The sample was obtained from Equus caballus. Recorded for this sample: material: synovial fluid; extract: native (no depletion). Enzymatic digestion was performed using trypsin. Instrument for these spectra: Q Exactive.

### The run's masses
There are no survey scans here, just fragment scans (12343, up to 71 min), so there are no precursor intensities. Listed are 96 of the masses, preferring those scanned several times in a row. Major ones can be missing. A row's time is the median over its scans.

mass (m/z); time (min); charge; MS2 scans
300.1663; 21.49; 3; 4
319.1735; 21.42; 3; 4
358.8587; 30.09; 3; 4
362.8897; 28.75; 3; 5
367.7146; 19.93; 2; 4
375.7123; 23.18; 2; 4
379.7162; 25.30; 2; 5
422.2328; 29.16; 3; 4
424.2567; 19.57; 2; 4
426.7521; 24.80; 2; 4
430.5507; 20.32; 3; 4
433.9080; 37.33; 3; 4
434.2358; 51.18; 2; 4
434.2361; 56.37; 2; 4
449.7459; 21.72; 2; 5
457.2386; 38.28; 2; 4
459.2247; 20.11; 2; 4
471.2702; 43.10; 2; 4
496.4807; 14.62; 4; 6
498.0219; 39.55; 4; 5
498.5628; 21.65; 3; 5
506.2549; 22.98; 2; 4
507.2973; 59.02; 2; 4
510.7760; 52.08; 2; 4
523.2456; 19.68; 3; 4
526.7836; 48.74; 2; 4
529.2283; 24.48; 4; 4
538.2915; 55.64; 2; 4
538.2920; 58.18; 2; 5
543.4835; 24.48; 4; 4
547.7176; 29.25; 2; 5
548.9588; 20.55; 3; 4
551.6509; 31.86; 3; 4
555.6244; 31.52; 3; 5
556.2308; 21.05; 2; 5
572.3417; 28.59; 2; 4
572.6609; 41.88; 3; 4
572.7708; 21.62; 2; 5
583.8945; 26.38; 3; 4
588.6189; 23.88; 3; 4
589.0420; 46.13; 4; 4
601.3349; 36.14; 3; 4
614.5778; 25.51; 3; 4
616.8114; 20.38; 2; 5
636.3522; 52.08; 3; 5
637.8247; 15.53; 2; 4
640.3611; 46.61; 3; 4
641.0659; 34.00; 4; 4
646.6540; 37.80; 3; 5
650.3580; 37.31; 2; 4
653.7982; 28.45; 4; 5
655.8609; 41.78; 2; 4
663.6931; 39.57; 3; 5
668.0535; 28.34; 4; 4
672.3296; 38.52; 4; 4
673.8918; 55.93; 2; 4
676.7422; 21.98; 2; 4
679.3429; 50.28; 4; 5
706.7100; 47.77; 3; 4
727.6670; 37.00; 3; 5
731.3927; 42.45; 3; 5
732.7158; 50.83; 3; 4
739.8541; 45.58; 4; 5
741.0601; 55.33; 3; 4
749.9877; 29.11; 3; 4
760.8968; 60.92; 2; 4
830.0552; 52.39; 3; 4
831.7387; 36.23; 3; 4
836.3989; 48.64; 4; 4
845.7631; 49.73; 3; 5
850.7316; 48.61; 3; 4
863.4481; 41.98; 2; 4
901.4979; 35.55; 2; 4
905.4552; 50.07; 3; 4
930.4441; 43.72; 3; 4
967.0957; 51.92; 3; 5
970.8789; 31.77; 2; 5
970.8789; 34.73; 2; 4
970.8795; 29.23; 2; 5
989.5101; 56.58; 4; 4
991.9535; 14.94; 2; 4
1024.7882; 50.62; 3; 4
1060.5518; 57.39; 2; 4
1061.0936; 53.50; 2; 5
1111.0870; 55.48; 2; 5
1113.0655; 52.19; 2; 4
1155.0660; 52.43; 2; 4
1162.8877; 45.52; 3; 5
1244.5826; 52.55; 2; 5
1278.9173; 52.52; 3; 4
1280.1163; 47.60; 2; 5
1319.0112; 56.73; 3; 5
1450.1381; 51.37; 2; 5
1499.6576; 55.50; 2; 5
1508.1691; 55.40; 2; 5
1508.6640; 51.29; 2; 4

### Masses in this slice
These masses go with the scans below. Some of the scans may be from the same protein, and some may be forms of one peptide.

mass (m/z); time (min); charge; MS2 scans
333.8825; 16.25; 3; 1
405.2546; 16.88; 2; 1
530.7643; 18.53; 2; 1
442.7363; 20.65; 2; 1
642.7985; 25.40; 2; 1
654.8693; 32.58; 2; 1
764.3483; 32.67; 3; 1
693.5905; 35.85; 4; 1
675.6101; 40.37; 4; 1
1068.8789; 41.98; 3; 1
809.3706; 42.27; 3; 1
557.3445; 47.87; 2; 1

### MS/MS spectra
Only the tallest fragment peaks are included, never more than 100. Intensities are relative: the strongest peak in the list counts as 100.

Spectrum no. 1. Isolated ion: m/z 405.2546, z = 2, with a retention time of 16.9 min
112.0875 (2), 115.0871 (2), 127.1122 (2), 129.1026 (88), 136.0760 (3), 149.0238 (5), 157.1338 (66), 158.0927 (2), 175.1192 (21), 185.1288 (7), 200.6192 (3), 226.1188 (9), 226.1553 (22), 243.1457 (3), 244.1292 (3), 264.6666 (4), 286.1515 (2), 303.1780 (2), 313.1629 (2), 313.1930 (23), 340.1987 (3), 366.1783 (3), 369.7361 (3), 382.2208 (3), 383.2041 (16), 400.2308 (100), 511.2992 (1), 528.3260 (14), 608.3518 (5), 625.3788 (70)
Candidate: ALPKPQR
How sure: 98%
From: Hemopexin (HPX, F6X1I8)
Labelled peaks:
175.1192 → y1+
303.1780 → y2+
400.2308 → y3+
528.3260 → y4+
264.6666 → y4++
625.3788 → y5+
313.1930 → y5++
369.7361 → y6++
185.1288 → b2+
158.0927 → y1-NH3+
286.1515 → y2-NH3+
382.2208 → y3-H2O+
383.2041 → y3-NH3+
511.2992 → y4-NH3+
608.3518 → y5-NH3+
157.1338 → a2+
226.1188 → int(PQ)
226.1553 → int(PK)
112.0875 → immonium R-NH3

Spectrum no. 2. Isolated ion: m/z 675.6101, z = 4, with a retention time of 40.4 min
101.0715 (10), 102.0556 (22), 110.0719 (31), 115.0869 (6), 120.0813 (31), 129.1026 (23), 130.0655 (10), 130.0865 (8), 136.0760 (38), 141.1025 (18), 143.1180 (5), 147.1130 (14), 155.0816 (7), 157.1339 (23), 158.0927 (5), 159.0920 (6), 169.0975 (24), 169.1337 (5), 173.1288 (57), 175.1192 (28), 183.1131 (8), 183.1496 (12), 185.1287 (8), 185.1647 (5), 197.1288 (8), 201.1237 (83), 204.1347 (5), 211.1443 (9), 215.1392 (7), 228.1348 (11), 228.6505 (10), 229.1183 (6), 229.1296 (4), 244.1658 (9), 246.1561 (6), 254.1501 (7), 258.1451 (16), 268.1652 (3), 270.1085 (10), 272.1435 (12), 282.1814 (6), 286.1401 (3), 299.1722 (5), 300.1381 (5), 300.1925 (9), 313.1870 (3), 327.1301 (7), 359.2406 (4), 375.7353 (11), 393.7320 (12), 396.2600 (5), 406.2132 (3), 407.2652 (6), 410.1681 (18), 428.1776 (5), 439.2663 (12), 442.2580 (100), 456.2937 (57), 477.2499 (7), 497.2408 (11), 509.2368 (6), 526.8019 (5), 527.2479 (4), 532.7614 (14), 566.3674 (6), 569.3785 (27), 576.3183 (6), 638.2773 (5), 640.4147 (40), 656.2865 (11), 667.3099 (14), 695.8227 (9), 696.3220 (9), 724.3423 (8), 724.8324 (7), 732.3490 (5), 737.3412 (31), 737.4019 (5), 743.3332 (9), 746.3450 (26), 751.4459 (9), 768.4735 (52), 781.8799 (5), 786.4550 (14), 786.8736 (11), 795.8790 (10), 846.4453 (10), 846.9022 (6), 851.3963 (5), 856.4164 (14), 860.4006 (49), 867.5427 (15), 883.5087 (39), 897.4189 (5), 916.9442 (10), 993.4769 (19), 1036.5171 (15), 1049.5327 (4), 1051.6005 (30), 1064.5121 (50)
Candidate: AREQEELHAPGDGTVELVQALPLAR
How sure: 99%
From: Thymidine phosphorylase (TYMP, A0A9L0T2D6)
Labelled peaks:
175.1192 → y1+
246.1561 → y2+
359.2406 → y3+
456.2937 → y4+
228.6505 → y4++
569.3785 → y5+
640.4147 → y6+
768.4735 → y7+
867.5427 → y8+
743.3332 → b6+
856.4164 → b7+
993.4769 → b8+
497.2408 → b8++
1064.5121 → b9+
532.7614 → b9++
667.3099 → b12++
695.8227 → b13++
746.3450 → b14++
795.8790 → b15++
860.4006 → b16++
916.9442 → b17++
158.0927 → y1-NH3+
229.1296 → y2-NH3+
439.2663 → y4-NH3+
751.4459 → y7-NH3+
737.3412 → b14-H2O++
786.8736 → b15-H2O++
851.3963 → b16-H2O++
1036.5171 → a9+
258.1451 → int(GTV)
270.1085 → int(PGD)
282.1814 → int(ALP)
299.1722 → int(VQA)
313.1870 → int(QAL)
327.1301 → int(PGDG)
428.1776 → int(PGDGT)
509.2368 → int(EELH)
527.2479 → int(PGDGTV)
101.0715 → immonium Q
102.0556 → immonium E
110.0719 → immonium H
696.3220 → b13++ iso1

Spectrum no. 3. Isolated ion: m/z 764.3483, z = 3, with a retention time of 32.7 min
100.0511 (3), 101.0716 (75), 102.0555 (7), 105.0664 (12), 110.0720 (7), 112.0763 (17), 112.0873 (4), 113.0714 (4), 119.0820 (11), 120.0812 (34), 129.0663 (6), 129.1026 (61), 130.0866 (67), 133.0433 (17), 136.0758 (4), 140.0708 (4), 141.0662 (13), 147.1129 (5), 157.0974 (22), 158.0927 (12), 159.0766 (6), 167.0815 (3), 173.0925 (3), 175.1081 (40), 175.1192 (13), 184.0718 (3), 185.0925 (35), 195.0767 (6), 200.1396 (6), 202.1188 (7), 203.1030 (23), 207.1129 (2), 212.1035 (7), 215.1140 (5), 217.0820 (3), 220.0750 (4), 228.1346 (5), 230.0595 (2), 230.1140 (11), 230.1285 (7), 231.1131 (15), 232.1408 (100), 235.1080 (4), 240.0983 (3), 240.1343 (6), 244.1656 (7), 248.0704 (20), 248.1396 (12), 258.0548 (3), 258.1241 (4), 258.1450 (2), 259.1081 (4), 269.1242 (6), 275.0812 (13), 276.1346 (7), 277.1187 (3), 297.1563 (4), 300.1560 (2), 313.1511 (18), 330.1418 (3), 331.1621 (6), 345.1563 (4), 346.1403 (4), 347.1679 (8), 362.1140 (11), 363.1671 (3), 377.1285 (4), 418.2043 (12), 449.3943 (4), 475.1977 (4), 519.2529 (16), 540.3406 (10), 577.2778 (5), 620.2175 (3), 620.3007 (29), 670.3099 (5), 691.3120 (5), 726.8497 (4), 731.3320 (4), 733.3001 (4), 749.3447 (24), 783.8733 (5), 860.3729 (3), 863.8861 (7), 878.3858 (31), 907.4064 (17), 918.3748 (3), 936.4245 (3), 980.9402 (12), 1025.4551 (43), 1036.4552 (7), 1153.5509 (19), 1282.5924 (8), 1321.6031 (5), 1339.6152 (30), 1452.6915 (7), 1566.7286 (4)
Candidate: TTQFSC[+57.0215]NLGEKFEETTADGR
How sure: 99%
From: Fatty acid binding protein 5 (FABP5, A0A5F5PY53)
Labelled peaks:
175.1192 → y1+
232.1408 → y2+
347.1679 → y3+
418.2043 → y4+
519.2529 → y5+
620.3007 → y6+
749.3447 → y7+
878.3858 → y8+
1025.4551 → y9+
1153.5509 → y10+
577.2778 → y10++
1282.5924 → y11+
1339.6152 → y12+
670.3099 → y12++
1452.6915 → y13+
726.8497 → y13++
1566.7286 → y14+
783.8733 → y14++
863.8861 → y15++
907.4064 → y16++
980.9402 → y17++
203.1030 → b2+
331.1621 → b3+
158.0927 → y1-NH3+
215.1140 → y2-NH3+
330.1418 → y3-NH3+
731.3320 → y7-H2O+
860.3729 → y8-H2O+
1321.6031 → y12-H2O+
1036.4552 → y18-NH3++
185.0925 → b2-H2O+
313.1511 → b3-H2O+
175.1081 → a2+
173.0925 → int(TA)
200.1396 → int(NL-CO)
202.1188 → int(TQ-CO)
207.1129 → int(FS-CO)
212.1035 → int(TQ-H2O)
220.0750 → int(SC[+57.0215]-CO)
228.1346 → int(NL)
230.0595 → int(SC[+57.0215]-H2O)
230.1140 → int(TQ)
235.1080 → int(FS)
240.1343 → int(EK-H2O)
248.0704 → int(SC[+57.0215])
248.1396 → int(QF-CO)
258.1450 → int(EK)
259.1081 → int(FE-H2O)
275.0812 → int(C[+57.0215]N)
276.1346 → int(QF)
277.1187 → int(FE)
300.1560 → int(LGE)
345.1563 → int(QFS-H2O)
362.1140 → int(SC[+57.0215]N)
363.1671 → int(QFS)
475.1977 → int(SC[+57.0215]NL)
101.0716 → immonium Q
102.0555 → immonium E
112.0873 → immonium R-NH3
120.0812 → immonium F
133.0433 → immonium C(cam)

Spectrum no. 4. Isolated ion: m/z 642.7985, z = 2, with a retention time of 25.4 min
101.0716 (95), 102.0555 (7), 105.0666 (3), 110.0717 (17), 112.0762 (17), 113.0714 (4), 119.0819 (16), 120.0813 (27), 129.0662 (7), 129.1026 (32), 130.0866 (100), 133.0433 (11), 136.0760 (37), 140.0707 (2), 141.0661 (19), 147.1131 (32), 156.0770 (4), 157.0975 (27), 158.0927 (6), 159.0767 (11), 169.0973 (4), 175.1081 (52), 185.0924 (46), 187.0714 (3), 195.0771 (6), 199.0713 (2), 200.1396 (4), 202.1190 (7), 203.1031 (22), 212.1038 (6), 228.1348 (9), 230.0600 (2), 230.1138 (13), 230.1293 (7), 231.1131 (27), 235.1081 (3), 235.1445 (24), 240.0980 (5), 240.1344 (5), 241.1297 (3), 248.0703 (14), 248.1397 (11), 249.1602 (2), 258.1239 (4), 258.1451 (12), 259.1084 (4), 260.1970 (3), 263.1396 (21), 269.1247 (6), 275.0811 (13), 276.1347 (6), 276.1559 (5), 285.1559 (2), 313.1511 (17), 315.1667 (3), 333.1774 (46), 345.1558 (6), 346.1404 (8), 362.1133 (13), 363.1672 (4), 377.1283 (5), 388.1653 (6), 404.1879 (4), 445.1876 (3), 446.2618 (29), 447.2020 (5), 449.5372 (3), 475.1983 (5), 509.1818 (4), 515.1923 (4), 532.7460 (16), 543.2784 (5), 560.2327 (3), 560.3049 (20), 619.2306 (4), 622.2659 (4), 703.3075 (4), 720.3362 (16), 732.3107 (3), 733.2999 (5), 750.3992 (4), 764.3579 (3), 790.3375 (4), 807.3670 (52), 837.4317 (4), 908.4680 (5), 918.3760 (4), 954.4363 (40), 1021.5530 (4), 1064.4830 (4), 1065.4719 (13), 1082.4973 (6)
Against scan 3, the neutral mass is about 1006.44 Da lighter. Recurring here: scan 3's b2+. Shifted by that mass, divided by the ion's charge: scan 3's y10+ to 147.1131 (y1+ here), y11+ to 276.1559 (y2+ here), y12+ to 333.1774 (y3+ here), y13+ to 446.2618 (y4+ here), y16++ to 404.1879 (y7++ here).
Candidate: TTQFSC[+57.0215]NLGEK
How sure: 99%
From: Fatty acid binding protein 5 (FABP5, A0A5F5PY53)
Labelled peaks:
147.1131 → y1+
276.1559 → y2+
333.1774 → y3+
446.2618 → y4+
560.3049 → y5+
720.3362 → y6+
807.3670 → y7+
404.1879 → y7++
954.4363 → y8+
1082.4973 → y9+
203.1031 → b2+
129.1026 → y1-H2O+
130.0866 → y1-NH3+
258.1451 → y2-H2O+
315.1667 → y3-H2O+
543.2784 → y5-NH3+
703.3075 → y6-NH3+
790.3375 → y7-NH3+
1064.4830 → y9-H2O+
1065.4719 → y9-NH3+
532.7460 → y9-H2O++
185.0924 → b2-H2O+
313.1511 → b3-H2O+
175.1081 → a2+
159.0767 → int(GE-CO)
187.0714 → int(GE)
200.1396 → int(NL-CO)
202.1190 → int(TQ-CO)
212.1038 → int(TQ-H2O)
228.1348 → int(NL)
230.0600 → int(SC[+57.0215]-H2O)
230.1138 → int(TQ)
235.1081 → int(FS)
248.0703 → int(SC[+57.0215])
248.1397 → int(QF-CO)
275.0811 → int(C[+57.0215]N)
276.1347 → int(QF)
285.1559 → int(NLG)
345.1558 → int(QFS-H2O)
362.1133 → int(SC[+57.0215]N)
363.1672 → int(QFS)
388.1653 → int(C[+57.0215]NL)
445.1876 → int(C[+57.0215]NLG)
475.1983 → int(SC[+57.0215]NL)
509.1818 → int(FSC[+57.0215]N)
101.0716 → immonium Q
102.0555 → immonium E
120.0813 → immonium F
133.0433 → immonium C(cam)

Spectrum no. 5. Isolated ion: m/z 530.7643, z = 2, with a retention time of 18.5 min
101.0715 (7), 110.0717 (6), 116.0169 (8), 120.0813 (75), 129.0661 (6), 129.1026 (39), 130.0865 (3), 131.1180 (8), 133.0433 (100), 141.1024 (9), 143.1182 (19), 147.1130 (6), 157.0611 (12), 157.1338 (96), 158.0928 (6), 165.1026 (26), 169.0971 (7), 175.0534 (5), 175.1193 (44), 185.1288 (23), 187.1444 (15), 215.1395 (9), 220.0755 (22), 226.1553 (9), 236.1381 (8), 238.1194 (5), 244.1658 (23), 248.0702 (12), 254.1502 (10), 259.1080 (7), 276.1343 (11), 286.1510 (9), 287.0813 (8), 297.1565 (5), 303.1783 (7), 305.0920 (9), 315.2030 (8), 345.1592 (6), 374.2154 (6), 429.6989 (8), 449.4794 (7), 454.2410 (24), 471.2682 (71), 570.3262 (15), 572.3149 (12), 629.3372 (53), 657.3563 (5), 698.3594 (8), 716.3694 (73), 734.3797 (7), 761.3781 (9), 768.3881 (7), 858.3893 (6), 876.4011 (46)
Candidate: ALC[+57.0215]SGTPAQR
How sure: 99%
From: Thymidine phosphorylase (TYMP, A0A9L0T2D6)
Labelled peaks:
175.1193 → y1+
303.1783 → y2+
374.2154 → y3+
471.2682 → y4+
572.3149 → y5+
629.3372 → y6+
716.3694 → y7+
876.4011 → y8+
185.1288 → b2+
345.1592 → b3+
158.0928 → y1-NH3+
286.1510 → y2-NH3+
454.2410 → y4-NH3+
698.3594 → y7-H2O+
858.3893 → y8-H2O+
429.6989 → y8-H2O++
157.1338 → a2+
141.1024 → int(PA-CO)
169.0971 → int(PA)
220.0755 → int(C[+57.0215]S-CO)
248.0702 → int(C[+57.0215]S)
287.0813 → int(C[+57.0215]SG-H2O)
297.1565 → int(PAQ)
305.0920 → int(C[+57.0215]SG)
101.0715 → immonium Q
133.0433 → immonium C(cam)

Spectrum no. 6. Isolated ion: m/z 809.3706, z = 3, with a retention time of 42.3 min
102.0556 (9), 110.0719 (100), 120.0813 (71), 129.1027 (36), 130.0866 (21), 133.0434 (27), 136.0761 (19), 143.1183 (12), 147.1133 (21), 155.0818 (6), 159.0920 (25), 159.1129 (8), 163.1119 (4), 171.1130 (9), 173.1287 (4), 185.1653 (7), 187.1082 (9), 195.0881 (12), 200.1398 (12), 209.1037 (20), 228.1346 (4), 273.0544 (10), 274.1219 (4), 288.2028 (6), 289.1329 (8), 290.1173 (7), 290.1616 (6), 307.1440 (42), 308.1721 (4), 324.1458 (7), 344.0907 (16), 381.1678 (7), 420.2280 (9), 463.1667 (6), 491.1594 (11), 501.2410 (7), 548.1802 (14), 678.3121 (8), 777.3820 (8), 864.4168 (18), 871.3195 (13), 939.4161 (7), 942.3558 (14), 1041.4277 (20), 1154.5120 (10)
Candidate: C[+39.9949]EAFGWHAVIVDGHSVEELC[+57.0215]K
How sure: 75%
From: Transketolase (TKT, A0A9L0SW60), if the peptide is right
Labelled peaks:
147.1133 → y1+
307.1440 → y2+
420.2280 → y3+
678.3121 → y5+
777.3820 → y6+
864.4168 → y7+
501.2410 → y8++
273.0544 → b2+
344.0907 → b3+
491.1594 → b4+
548.1802 → b5+
871.3195 → b7+
942.3558 → b8+
1041.4277 → b9+
1154.5120 → b10+
939.4161 → b17++
129.1027 → y1-H2O+
130.0866 → y1-NH3+
289.1329 → y2-H2O+
290.1173 → y2-NH3+
463.1667 → a4+
143.1183 → int(AV-CO)
159.1129 → int(SV-CO)
171.1130 → int(AV)
187.1082 → int(SV)
195.0881 → int(GH)
209.1037 → int(HA)
274.1219 → int(LC[+57.0215])
308.1721 → int(HAV)
324.1458 → int(WH)
381.1678 → int(GWH)
102.0556 → immonium E
110.0719 → immonium H
120.0813 → immonium F
133.0434 → immonium C(cam)
159.0920 → immonium W

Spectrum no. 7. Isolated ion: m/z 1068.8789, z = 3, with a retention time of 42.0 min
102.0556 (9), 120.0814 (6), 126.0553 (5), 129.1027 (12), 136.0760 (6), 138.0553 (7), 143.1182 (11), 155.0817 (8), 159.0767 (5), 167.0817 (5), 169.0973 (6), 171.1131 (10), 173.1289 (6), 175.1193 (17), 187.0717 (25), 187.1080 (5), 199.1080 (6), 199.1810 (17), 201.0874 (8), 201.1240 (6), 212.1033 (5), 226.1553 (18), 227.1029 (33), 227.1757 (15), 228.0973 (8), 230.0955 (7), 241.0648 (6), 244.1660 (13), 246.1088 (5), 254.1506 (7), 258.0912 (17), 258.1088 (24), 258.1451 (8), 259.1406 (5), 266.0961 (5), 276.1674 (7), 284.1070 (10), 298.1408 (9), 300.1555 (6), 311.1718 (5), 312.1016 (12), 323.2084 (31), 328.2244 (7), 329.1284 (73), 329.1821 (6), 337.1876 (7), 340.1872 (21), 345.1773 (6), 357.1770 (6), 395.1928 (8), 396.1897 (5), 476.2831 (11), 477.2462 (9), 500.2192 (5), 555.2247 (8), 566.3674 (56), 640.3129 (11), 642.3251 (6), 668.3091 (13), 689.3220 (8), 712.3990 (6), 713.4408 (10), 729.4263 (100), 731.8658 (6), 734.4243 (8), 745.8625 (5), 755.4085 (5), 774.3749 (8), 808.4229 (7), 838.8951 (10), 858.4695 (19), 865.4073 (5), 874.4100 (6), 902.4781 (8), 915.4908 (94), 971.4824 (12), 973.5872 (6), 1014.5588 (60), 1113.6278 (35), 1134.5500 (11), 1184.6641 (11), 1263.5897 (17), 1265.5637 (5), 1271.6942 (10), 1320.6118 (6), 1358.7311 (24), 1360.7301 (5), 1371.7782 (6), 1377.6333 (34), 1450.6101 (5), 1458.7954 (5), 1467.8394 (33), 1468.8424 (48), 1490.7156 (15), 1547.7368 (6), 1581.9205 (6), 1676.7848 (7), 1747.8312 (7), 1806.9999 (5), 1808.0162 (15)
Candidate: ILTVEDHYYEGGIGEAVSSAVVGEPGVTVTR
How sure: 99%
From: Transketolase (TKT, A0A9L0SW60)
Labelled peaks:
175.1193 → y1+
276.1674 → y2+
476.2831 → y4+
729.4263 → y7+
858.4695 → y8+
915.4908 → y9+
1014.5588 → y10+
1113.6278 → y11+
1184.6641 → y12+
1271.6942 → y13+
1358.7311 → y14+
227.1757 → b2+
328.2244 → b3+
808.4229 → b7+
971.4824 → b8+
1134.5500 → b9+
1263.5897 → b10+
1320.6118 → b11+
1377.6333 → b12+
689.3220 → b12++
1490.7156 → b13+
745.8625 → b13++
1547.7368 → b14+
774.3749 → b14++
1676.7848 → b15+
838.8951 → b15++
1747.8312 → b16+
874.4100 → b16++
259.1406 → y2-NH3+
712.3990 → y7-NH3+
865.4073 → b16-H2O++
199.1810 → a2+
143.1182 → int(GI-CO)
155.0817 → int(PG)
159.0767 → int(SA)
169.0973 → int(VS-H2O)
171.1131 → int(GI)
173.1289 → int(TV-CO)
187.0717 → int(EG)
187.1080 → int(VS)
199.1080 → int(EP-CO)
201.0874 → int(EA)
201.1240 → int(TV)
227.1029 → int(EP)
228.0973 → int(SSA-H2O)
246.1088 → int(SSA)
254.1506 → int(PGV)
258.1088 → int(GEA)
258.1451 → int(AVS)
300.1555 → int(IGE)
345.1773 → int(AVSS)
357.1770 → int(EGGI)
102.0556 → immonium E
136.0760 → immonium Y
Probably mixed in: C[+57.0215]PAPELPGGPSVFIFPPKPK, charge 2, m/z 1068.07; its peaks: y2+ 244.1660, b2+ 258.0912, b3+ 329.1284, b5+ 555.2247, y5+ 566.3674, b6+ 668.3091, y8+ 973.5872, y14+ 1467.8394

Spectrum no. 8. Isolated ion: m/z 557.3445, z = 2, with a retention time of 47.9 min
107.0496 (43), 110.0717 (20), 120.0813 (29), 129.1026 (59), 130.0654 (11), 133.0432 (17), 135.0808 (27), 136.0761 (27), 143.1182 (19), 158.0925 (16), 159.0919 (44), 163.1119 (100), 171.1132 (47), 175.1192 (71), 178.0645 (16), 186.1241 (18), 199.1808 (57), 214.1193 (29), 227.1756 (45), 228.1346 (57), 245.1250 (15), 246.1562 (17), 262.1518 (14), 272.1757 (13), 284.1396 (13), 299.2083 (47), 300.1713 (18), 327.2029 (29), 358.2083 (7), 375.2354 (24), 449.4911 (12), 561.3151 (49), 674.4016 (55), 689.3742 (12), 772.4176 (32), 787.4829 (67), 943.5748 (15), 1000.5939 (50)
Candidate: LGGVLLWLSR
How sure: 99%
From: Thymidine phosphorylase (TYMP, A0A9L0T2D6)
Labelled peaks:
175.1192 → y1+
262.1518 → y2+
375.2354 → y3+
561.3151 → y4+
674.4016 → y5+
787.4829 → y6+
943.5748 → y8+
1000.5939 → y9+
171.1132 → b2+
228.1346 → b3+
327.2029 → b4+
158.0925 → y1-NH3+
245.1250 → y2-NH3+
358.2083 → y3-NH3+
143.1182 → a2+
299.2083 → a4+
199.1808 → int(LL-CO)
214.1193 → int(GGV)
227.1756 → int(LL)
272.1757 → int(LW-CO)
300.1713 → int(LW)
159.0919 → immonium W

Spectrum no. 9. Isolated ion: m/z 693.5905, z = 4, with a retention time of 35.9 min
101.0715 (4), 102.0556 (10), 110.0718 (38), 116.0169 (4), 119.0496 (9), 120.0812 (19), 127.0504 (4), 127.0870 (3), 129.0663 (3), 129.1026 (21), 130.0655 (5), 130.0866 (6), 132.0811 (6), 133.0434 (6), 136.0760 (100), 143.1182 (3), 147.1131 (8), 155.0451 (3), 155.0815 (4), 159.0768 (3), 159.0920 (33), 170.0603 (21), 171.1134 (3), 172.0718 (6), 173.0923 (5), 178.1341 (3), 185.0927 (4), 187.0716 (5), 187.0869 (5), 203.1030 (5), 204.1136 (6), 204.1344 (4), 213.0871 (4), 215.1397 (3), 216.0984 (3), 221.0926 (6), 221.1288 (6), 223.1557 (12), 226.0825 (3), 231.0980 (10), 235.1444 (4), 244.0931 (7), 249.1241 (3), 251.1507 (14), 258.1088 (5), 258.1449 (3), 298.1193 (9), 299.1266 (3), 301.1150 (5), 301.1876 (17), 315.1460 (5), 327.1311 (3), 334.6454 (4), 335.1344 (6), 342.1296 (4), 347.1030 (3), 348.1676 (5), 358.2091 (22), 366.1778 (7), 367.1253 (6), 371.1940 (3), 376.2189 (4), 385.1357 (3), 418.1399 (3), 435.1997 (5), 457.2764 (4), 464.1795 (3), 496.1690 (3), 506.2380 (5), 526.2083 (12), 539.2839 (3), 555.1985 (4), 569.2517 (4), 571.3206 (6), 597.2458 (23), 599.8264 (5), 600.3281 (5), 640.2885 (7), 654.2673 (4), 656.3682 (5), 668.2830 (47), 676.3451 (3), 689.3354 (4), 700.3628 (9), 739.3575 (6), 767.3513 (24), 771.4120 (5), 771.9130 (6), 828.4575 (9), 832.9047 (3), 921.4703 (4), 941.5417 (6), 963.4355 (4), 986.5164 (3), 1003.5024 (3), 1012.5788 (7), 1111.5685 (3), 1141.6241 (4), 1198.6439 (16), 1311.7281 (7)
Candidate: HIDC[+57.0215]AAVYGNETEIGEALKENVGPGK
How sure: 99%
From: Aldo-keto reductase family 1 member A1 (AKR1A1, K9K2L1)
Labelled peaks:
147.1131 → y1+
204.1344 → y2+
301.1876 → y3+
358.2091 → y4+
457.2764 → y5+
571.3206 → y6+
700.3628 → y7+
828.4575 → y8+
941.5417 → y9+
1012.5788 → y10+
1141.6241 → y11+
1198.6439 → y12+
599.8264 → y12++
1311.7281 → y13+
656.3682 → y13++
771.4120 → y15++
921.4703 → y18++
251.1507 → b2+
366.1778 → b3+
526.2083 → b4+
597.2458 → b5+
299.1266 → b5++
668.2830 → b6+
334.6454 → b6++
767.3513 → b7+
129.1026 → y1-H2O+
130.0866 → y1-NH3+
348.1676 → b3-H2O+
963.4355 → b18-H2O++
223.1557 → a2+
569.2517 → a5+
640.2885 → a6+
739.3575 → a7+
689.3354 → parent-NH3++++
127.0870 → int(GP-CO)
143.1182 → int(AV-CO)
155.0815 → int(GP)
159.0768 → int(GE-CO)
171.1134 → int(AV)
172.0718 → int(GN)
187.0716 → int(GE)
203.1030 → int(ET-CO)
213.0871 → int(ET-H2O)
216.0984 → int(NE-CO)
221.0926 → int(YG)
226.0825 → int(NE-H2O)
231.0980 → int(ET)
244.0931 → int(NE)
258.1088 → int(GEA)
258.1449 → int(KE)
301.1150 → int(GNE)
335.1344 → int(YGN)
347.1030 → int(DC[+57.0215]A)
371.1940 → int(IGEA)
418.1399 → int(DC[+57.0215]AA)
464.1795 → int(YGNE)
102.0556 → immonium E
110.0718 → immonium H
133.0434 → immonium C(cam)
136.0760 → immonium Y
600.3281 → y12++ iso1
771.9130 → y15++ iso1

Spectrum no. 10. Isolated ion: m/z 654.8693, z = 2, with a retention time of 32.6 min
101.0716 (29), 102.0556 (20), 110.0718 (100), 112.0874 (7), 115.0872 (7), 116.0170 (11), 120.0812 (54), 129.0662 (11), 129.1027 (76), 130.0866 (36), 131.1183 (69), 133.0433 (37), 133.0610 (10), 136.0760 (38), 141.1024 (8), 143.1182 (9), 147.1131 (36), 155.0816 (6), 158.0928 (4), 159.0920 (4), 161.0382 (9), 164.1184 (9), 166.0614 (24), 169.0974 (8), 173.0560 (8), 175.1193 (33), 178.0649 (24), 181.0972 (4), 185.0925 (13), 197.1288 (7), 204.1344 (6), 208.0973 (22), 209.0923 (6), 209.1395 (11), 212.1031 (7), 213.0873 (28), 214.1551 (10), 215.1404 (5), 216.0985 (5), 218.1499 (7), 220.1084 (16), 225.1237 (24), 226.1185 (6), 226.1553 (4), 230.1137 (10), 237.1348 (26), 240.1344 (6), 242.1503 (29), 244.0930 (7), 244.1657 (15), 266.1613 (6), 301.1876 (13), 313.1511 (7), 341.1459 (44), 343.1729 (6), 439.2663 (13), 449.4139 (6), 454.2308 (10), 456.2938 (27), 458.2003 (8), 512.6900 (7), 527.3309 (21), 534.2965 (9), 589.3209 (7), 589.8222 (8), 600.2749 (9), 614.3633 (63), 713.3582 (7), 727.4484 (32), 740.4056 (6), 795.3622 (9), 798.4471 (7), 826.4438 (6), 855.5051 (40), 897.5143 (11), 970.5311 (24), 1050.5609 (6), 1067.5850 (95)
Candidate: LQPDQLSAPALR
How sure: 99%
From: Aminopeptidase (LVRN, F6X9V1)
Labelled peaks:
175.1193 → y1+
456.2938 → y4+
527.3309 → y5+
614.3633 → y6+
727.4484 → y7+
855.5051 → y8+
970.5311 → y9+
1067.5850 → y10+
534.2965 → y10++
242.1503 → b2+
454.2308 → b4+
158.0928 → y1-NH3+
439.2663 → y4-NH3+
1050.5609 → y10-NH3+
589.3209 → y11-H2O++
225.1237 → b2-NH3+
214.1551 → a2+
240.1344 → int(APA)
341.1459 → int(QPD)
101.0716 → immonium Q
112.0874 → immonium R-NH3
589.8222 → y11-H2O++ iso1

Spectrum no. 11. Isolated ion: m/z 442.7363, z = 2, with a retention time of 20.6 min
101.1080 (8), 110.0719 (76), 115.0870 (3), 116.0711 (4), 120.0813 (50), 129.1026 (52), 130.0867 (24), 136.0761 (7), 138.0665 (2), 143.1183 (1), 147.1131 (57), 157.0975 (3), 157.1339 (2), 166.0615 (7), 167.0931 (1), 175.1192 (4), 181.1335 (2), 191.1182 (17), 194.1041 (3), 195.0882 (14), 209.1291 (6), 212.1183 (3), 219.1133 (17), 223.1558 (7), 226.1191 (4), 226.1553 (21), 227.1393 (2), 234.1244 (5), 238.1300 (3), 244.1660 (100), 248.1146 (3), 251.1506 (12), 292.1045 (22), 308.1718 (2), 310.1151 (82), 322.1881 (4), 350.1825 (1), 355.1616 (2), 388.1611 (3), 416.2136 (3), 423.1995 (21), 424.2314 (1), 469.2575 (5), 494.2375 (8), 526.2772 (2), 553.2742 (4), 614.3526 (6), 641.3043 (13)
Candidate: FAIHGDPK
How sure: 99%
From: Tubulin polymerization-promoting protein family member 3 (TPPP3, A0A9L0T629)
Labelled peaks:
147.1131 → y1+
244.1660 → y2+
416.2136 → y4+
553.2742 → y5+
219.1133 → b2+
469.2575 → b4+
526.2772 → b5+
641.3043 → b6+
129.1026 → y1-H2O+
130.0867 → y1-NH3+
226.1553 → y2-H2O+
227.1393 → y2-NH3+
191.1182 → a2+
167.0931 → int(HG-CO)
195.0882 → int(HG)
223.1558 → int(IH-CO)
251.1506 → int(IH)
308.1718 → int(IHG)
310.1151 → int(HGD)
322.1881 → int(AIH)
423.1995 → int(IHGD)
101.1080 → immonium K
110.0719 → immonium H
120.0813 → immonium F

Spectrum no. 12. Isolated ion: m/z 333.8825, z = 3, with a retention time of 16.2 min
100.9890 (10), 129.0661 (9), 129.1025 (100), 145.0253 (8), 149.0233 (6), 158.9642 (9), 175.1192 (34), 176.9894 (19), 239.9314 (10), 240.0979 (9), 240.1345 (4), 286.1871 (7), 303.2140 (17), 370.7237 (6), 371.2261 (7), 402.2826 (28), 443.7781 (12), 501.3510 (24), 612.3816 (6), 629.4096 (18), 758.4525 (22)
Candidate: LKEQVVKR
How sure: 99%
From: Aldo-keto reductase family 1 member B1 (AKR1B1, A0A3Q2HCD2)
Labelled peaks:
175.1192 → y1+
303.2140 → y2+
402.2826 → y3+
501.3510 → y4+
629.4096 → y5+
758.4525 → y6+
443.7781 → y7++
371.2261 → b3+
286.1871 → y2-NH3+
612.3816 → y5-NH3+
370.7237 → y6-H2O++

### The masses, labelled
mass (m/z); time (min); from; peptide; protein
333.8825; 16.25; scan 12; LKEQVVKR; AKR1B1
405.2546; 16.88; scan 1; ALPKPQR; HPX
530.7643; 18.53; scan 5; ALC[+57.0215]SGTPAQR; TYMP
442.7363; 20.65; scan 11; FAIHGDPK; TPPP3
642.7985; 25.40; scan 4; TTQFSC[+57.0215]NLGEK; FABP5
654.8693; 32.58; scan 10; LQPDQLSAPALR; LVRN
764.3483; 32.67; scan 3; TTQFSC[+57.0215]NLGEKFEETTADGR; FABP5
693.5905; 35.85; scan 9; HIDC[+57.0215]AAVYGNETEIGEALKENVGPGK; AKR1A1
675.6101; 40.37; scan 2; AREQEELHAPGDGTVELVQALPLAR; TYMP
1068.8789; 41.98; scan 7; ILTVEDHYYEGGIGEAVSSAVVGEPGVTVTR; TKT
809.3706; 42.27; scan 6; C[+39.9949]EAFGWHAVIVDGHSVEELC[+57.0215]K (uncertain); TKT, if the peptide is right
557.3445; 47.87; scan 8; LGGVLLWLSR; TYMP

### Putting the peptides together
- Scans 2, 5 and 8: 3 peptides of Thymidine phosphorylase (TYMP, A0A9L0T2D6). These scans cover residues 312-321, 362-371 and 378-402 of its 585 residues.
- Scans 3 and 4: 2 peptides of Fatty acid binding protein 5 (FABP5, A0A5F5PY53). These scans cover residues 62-81 of its 135 residues.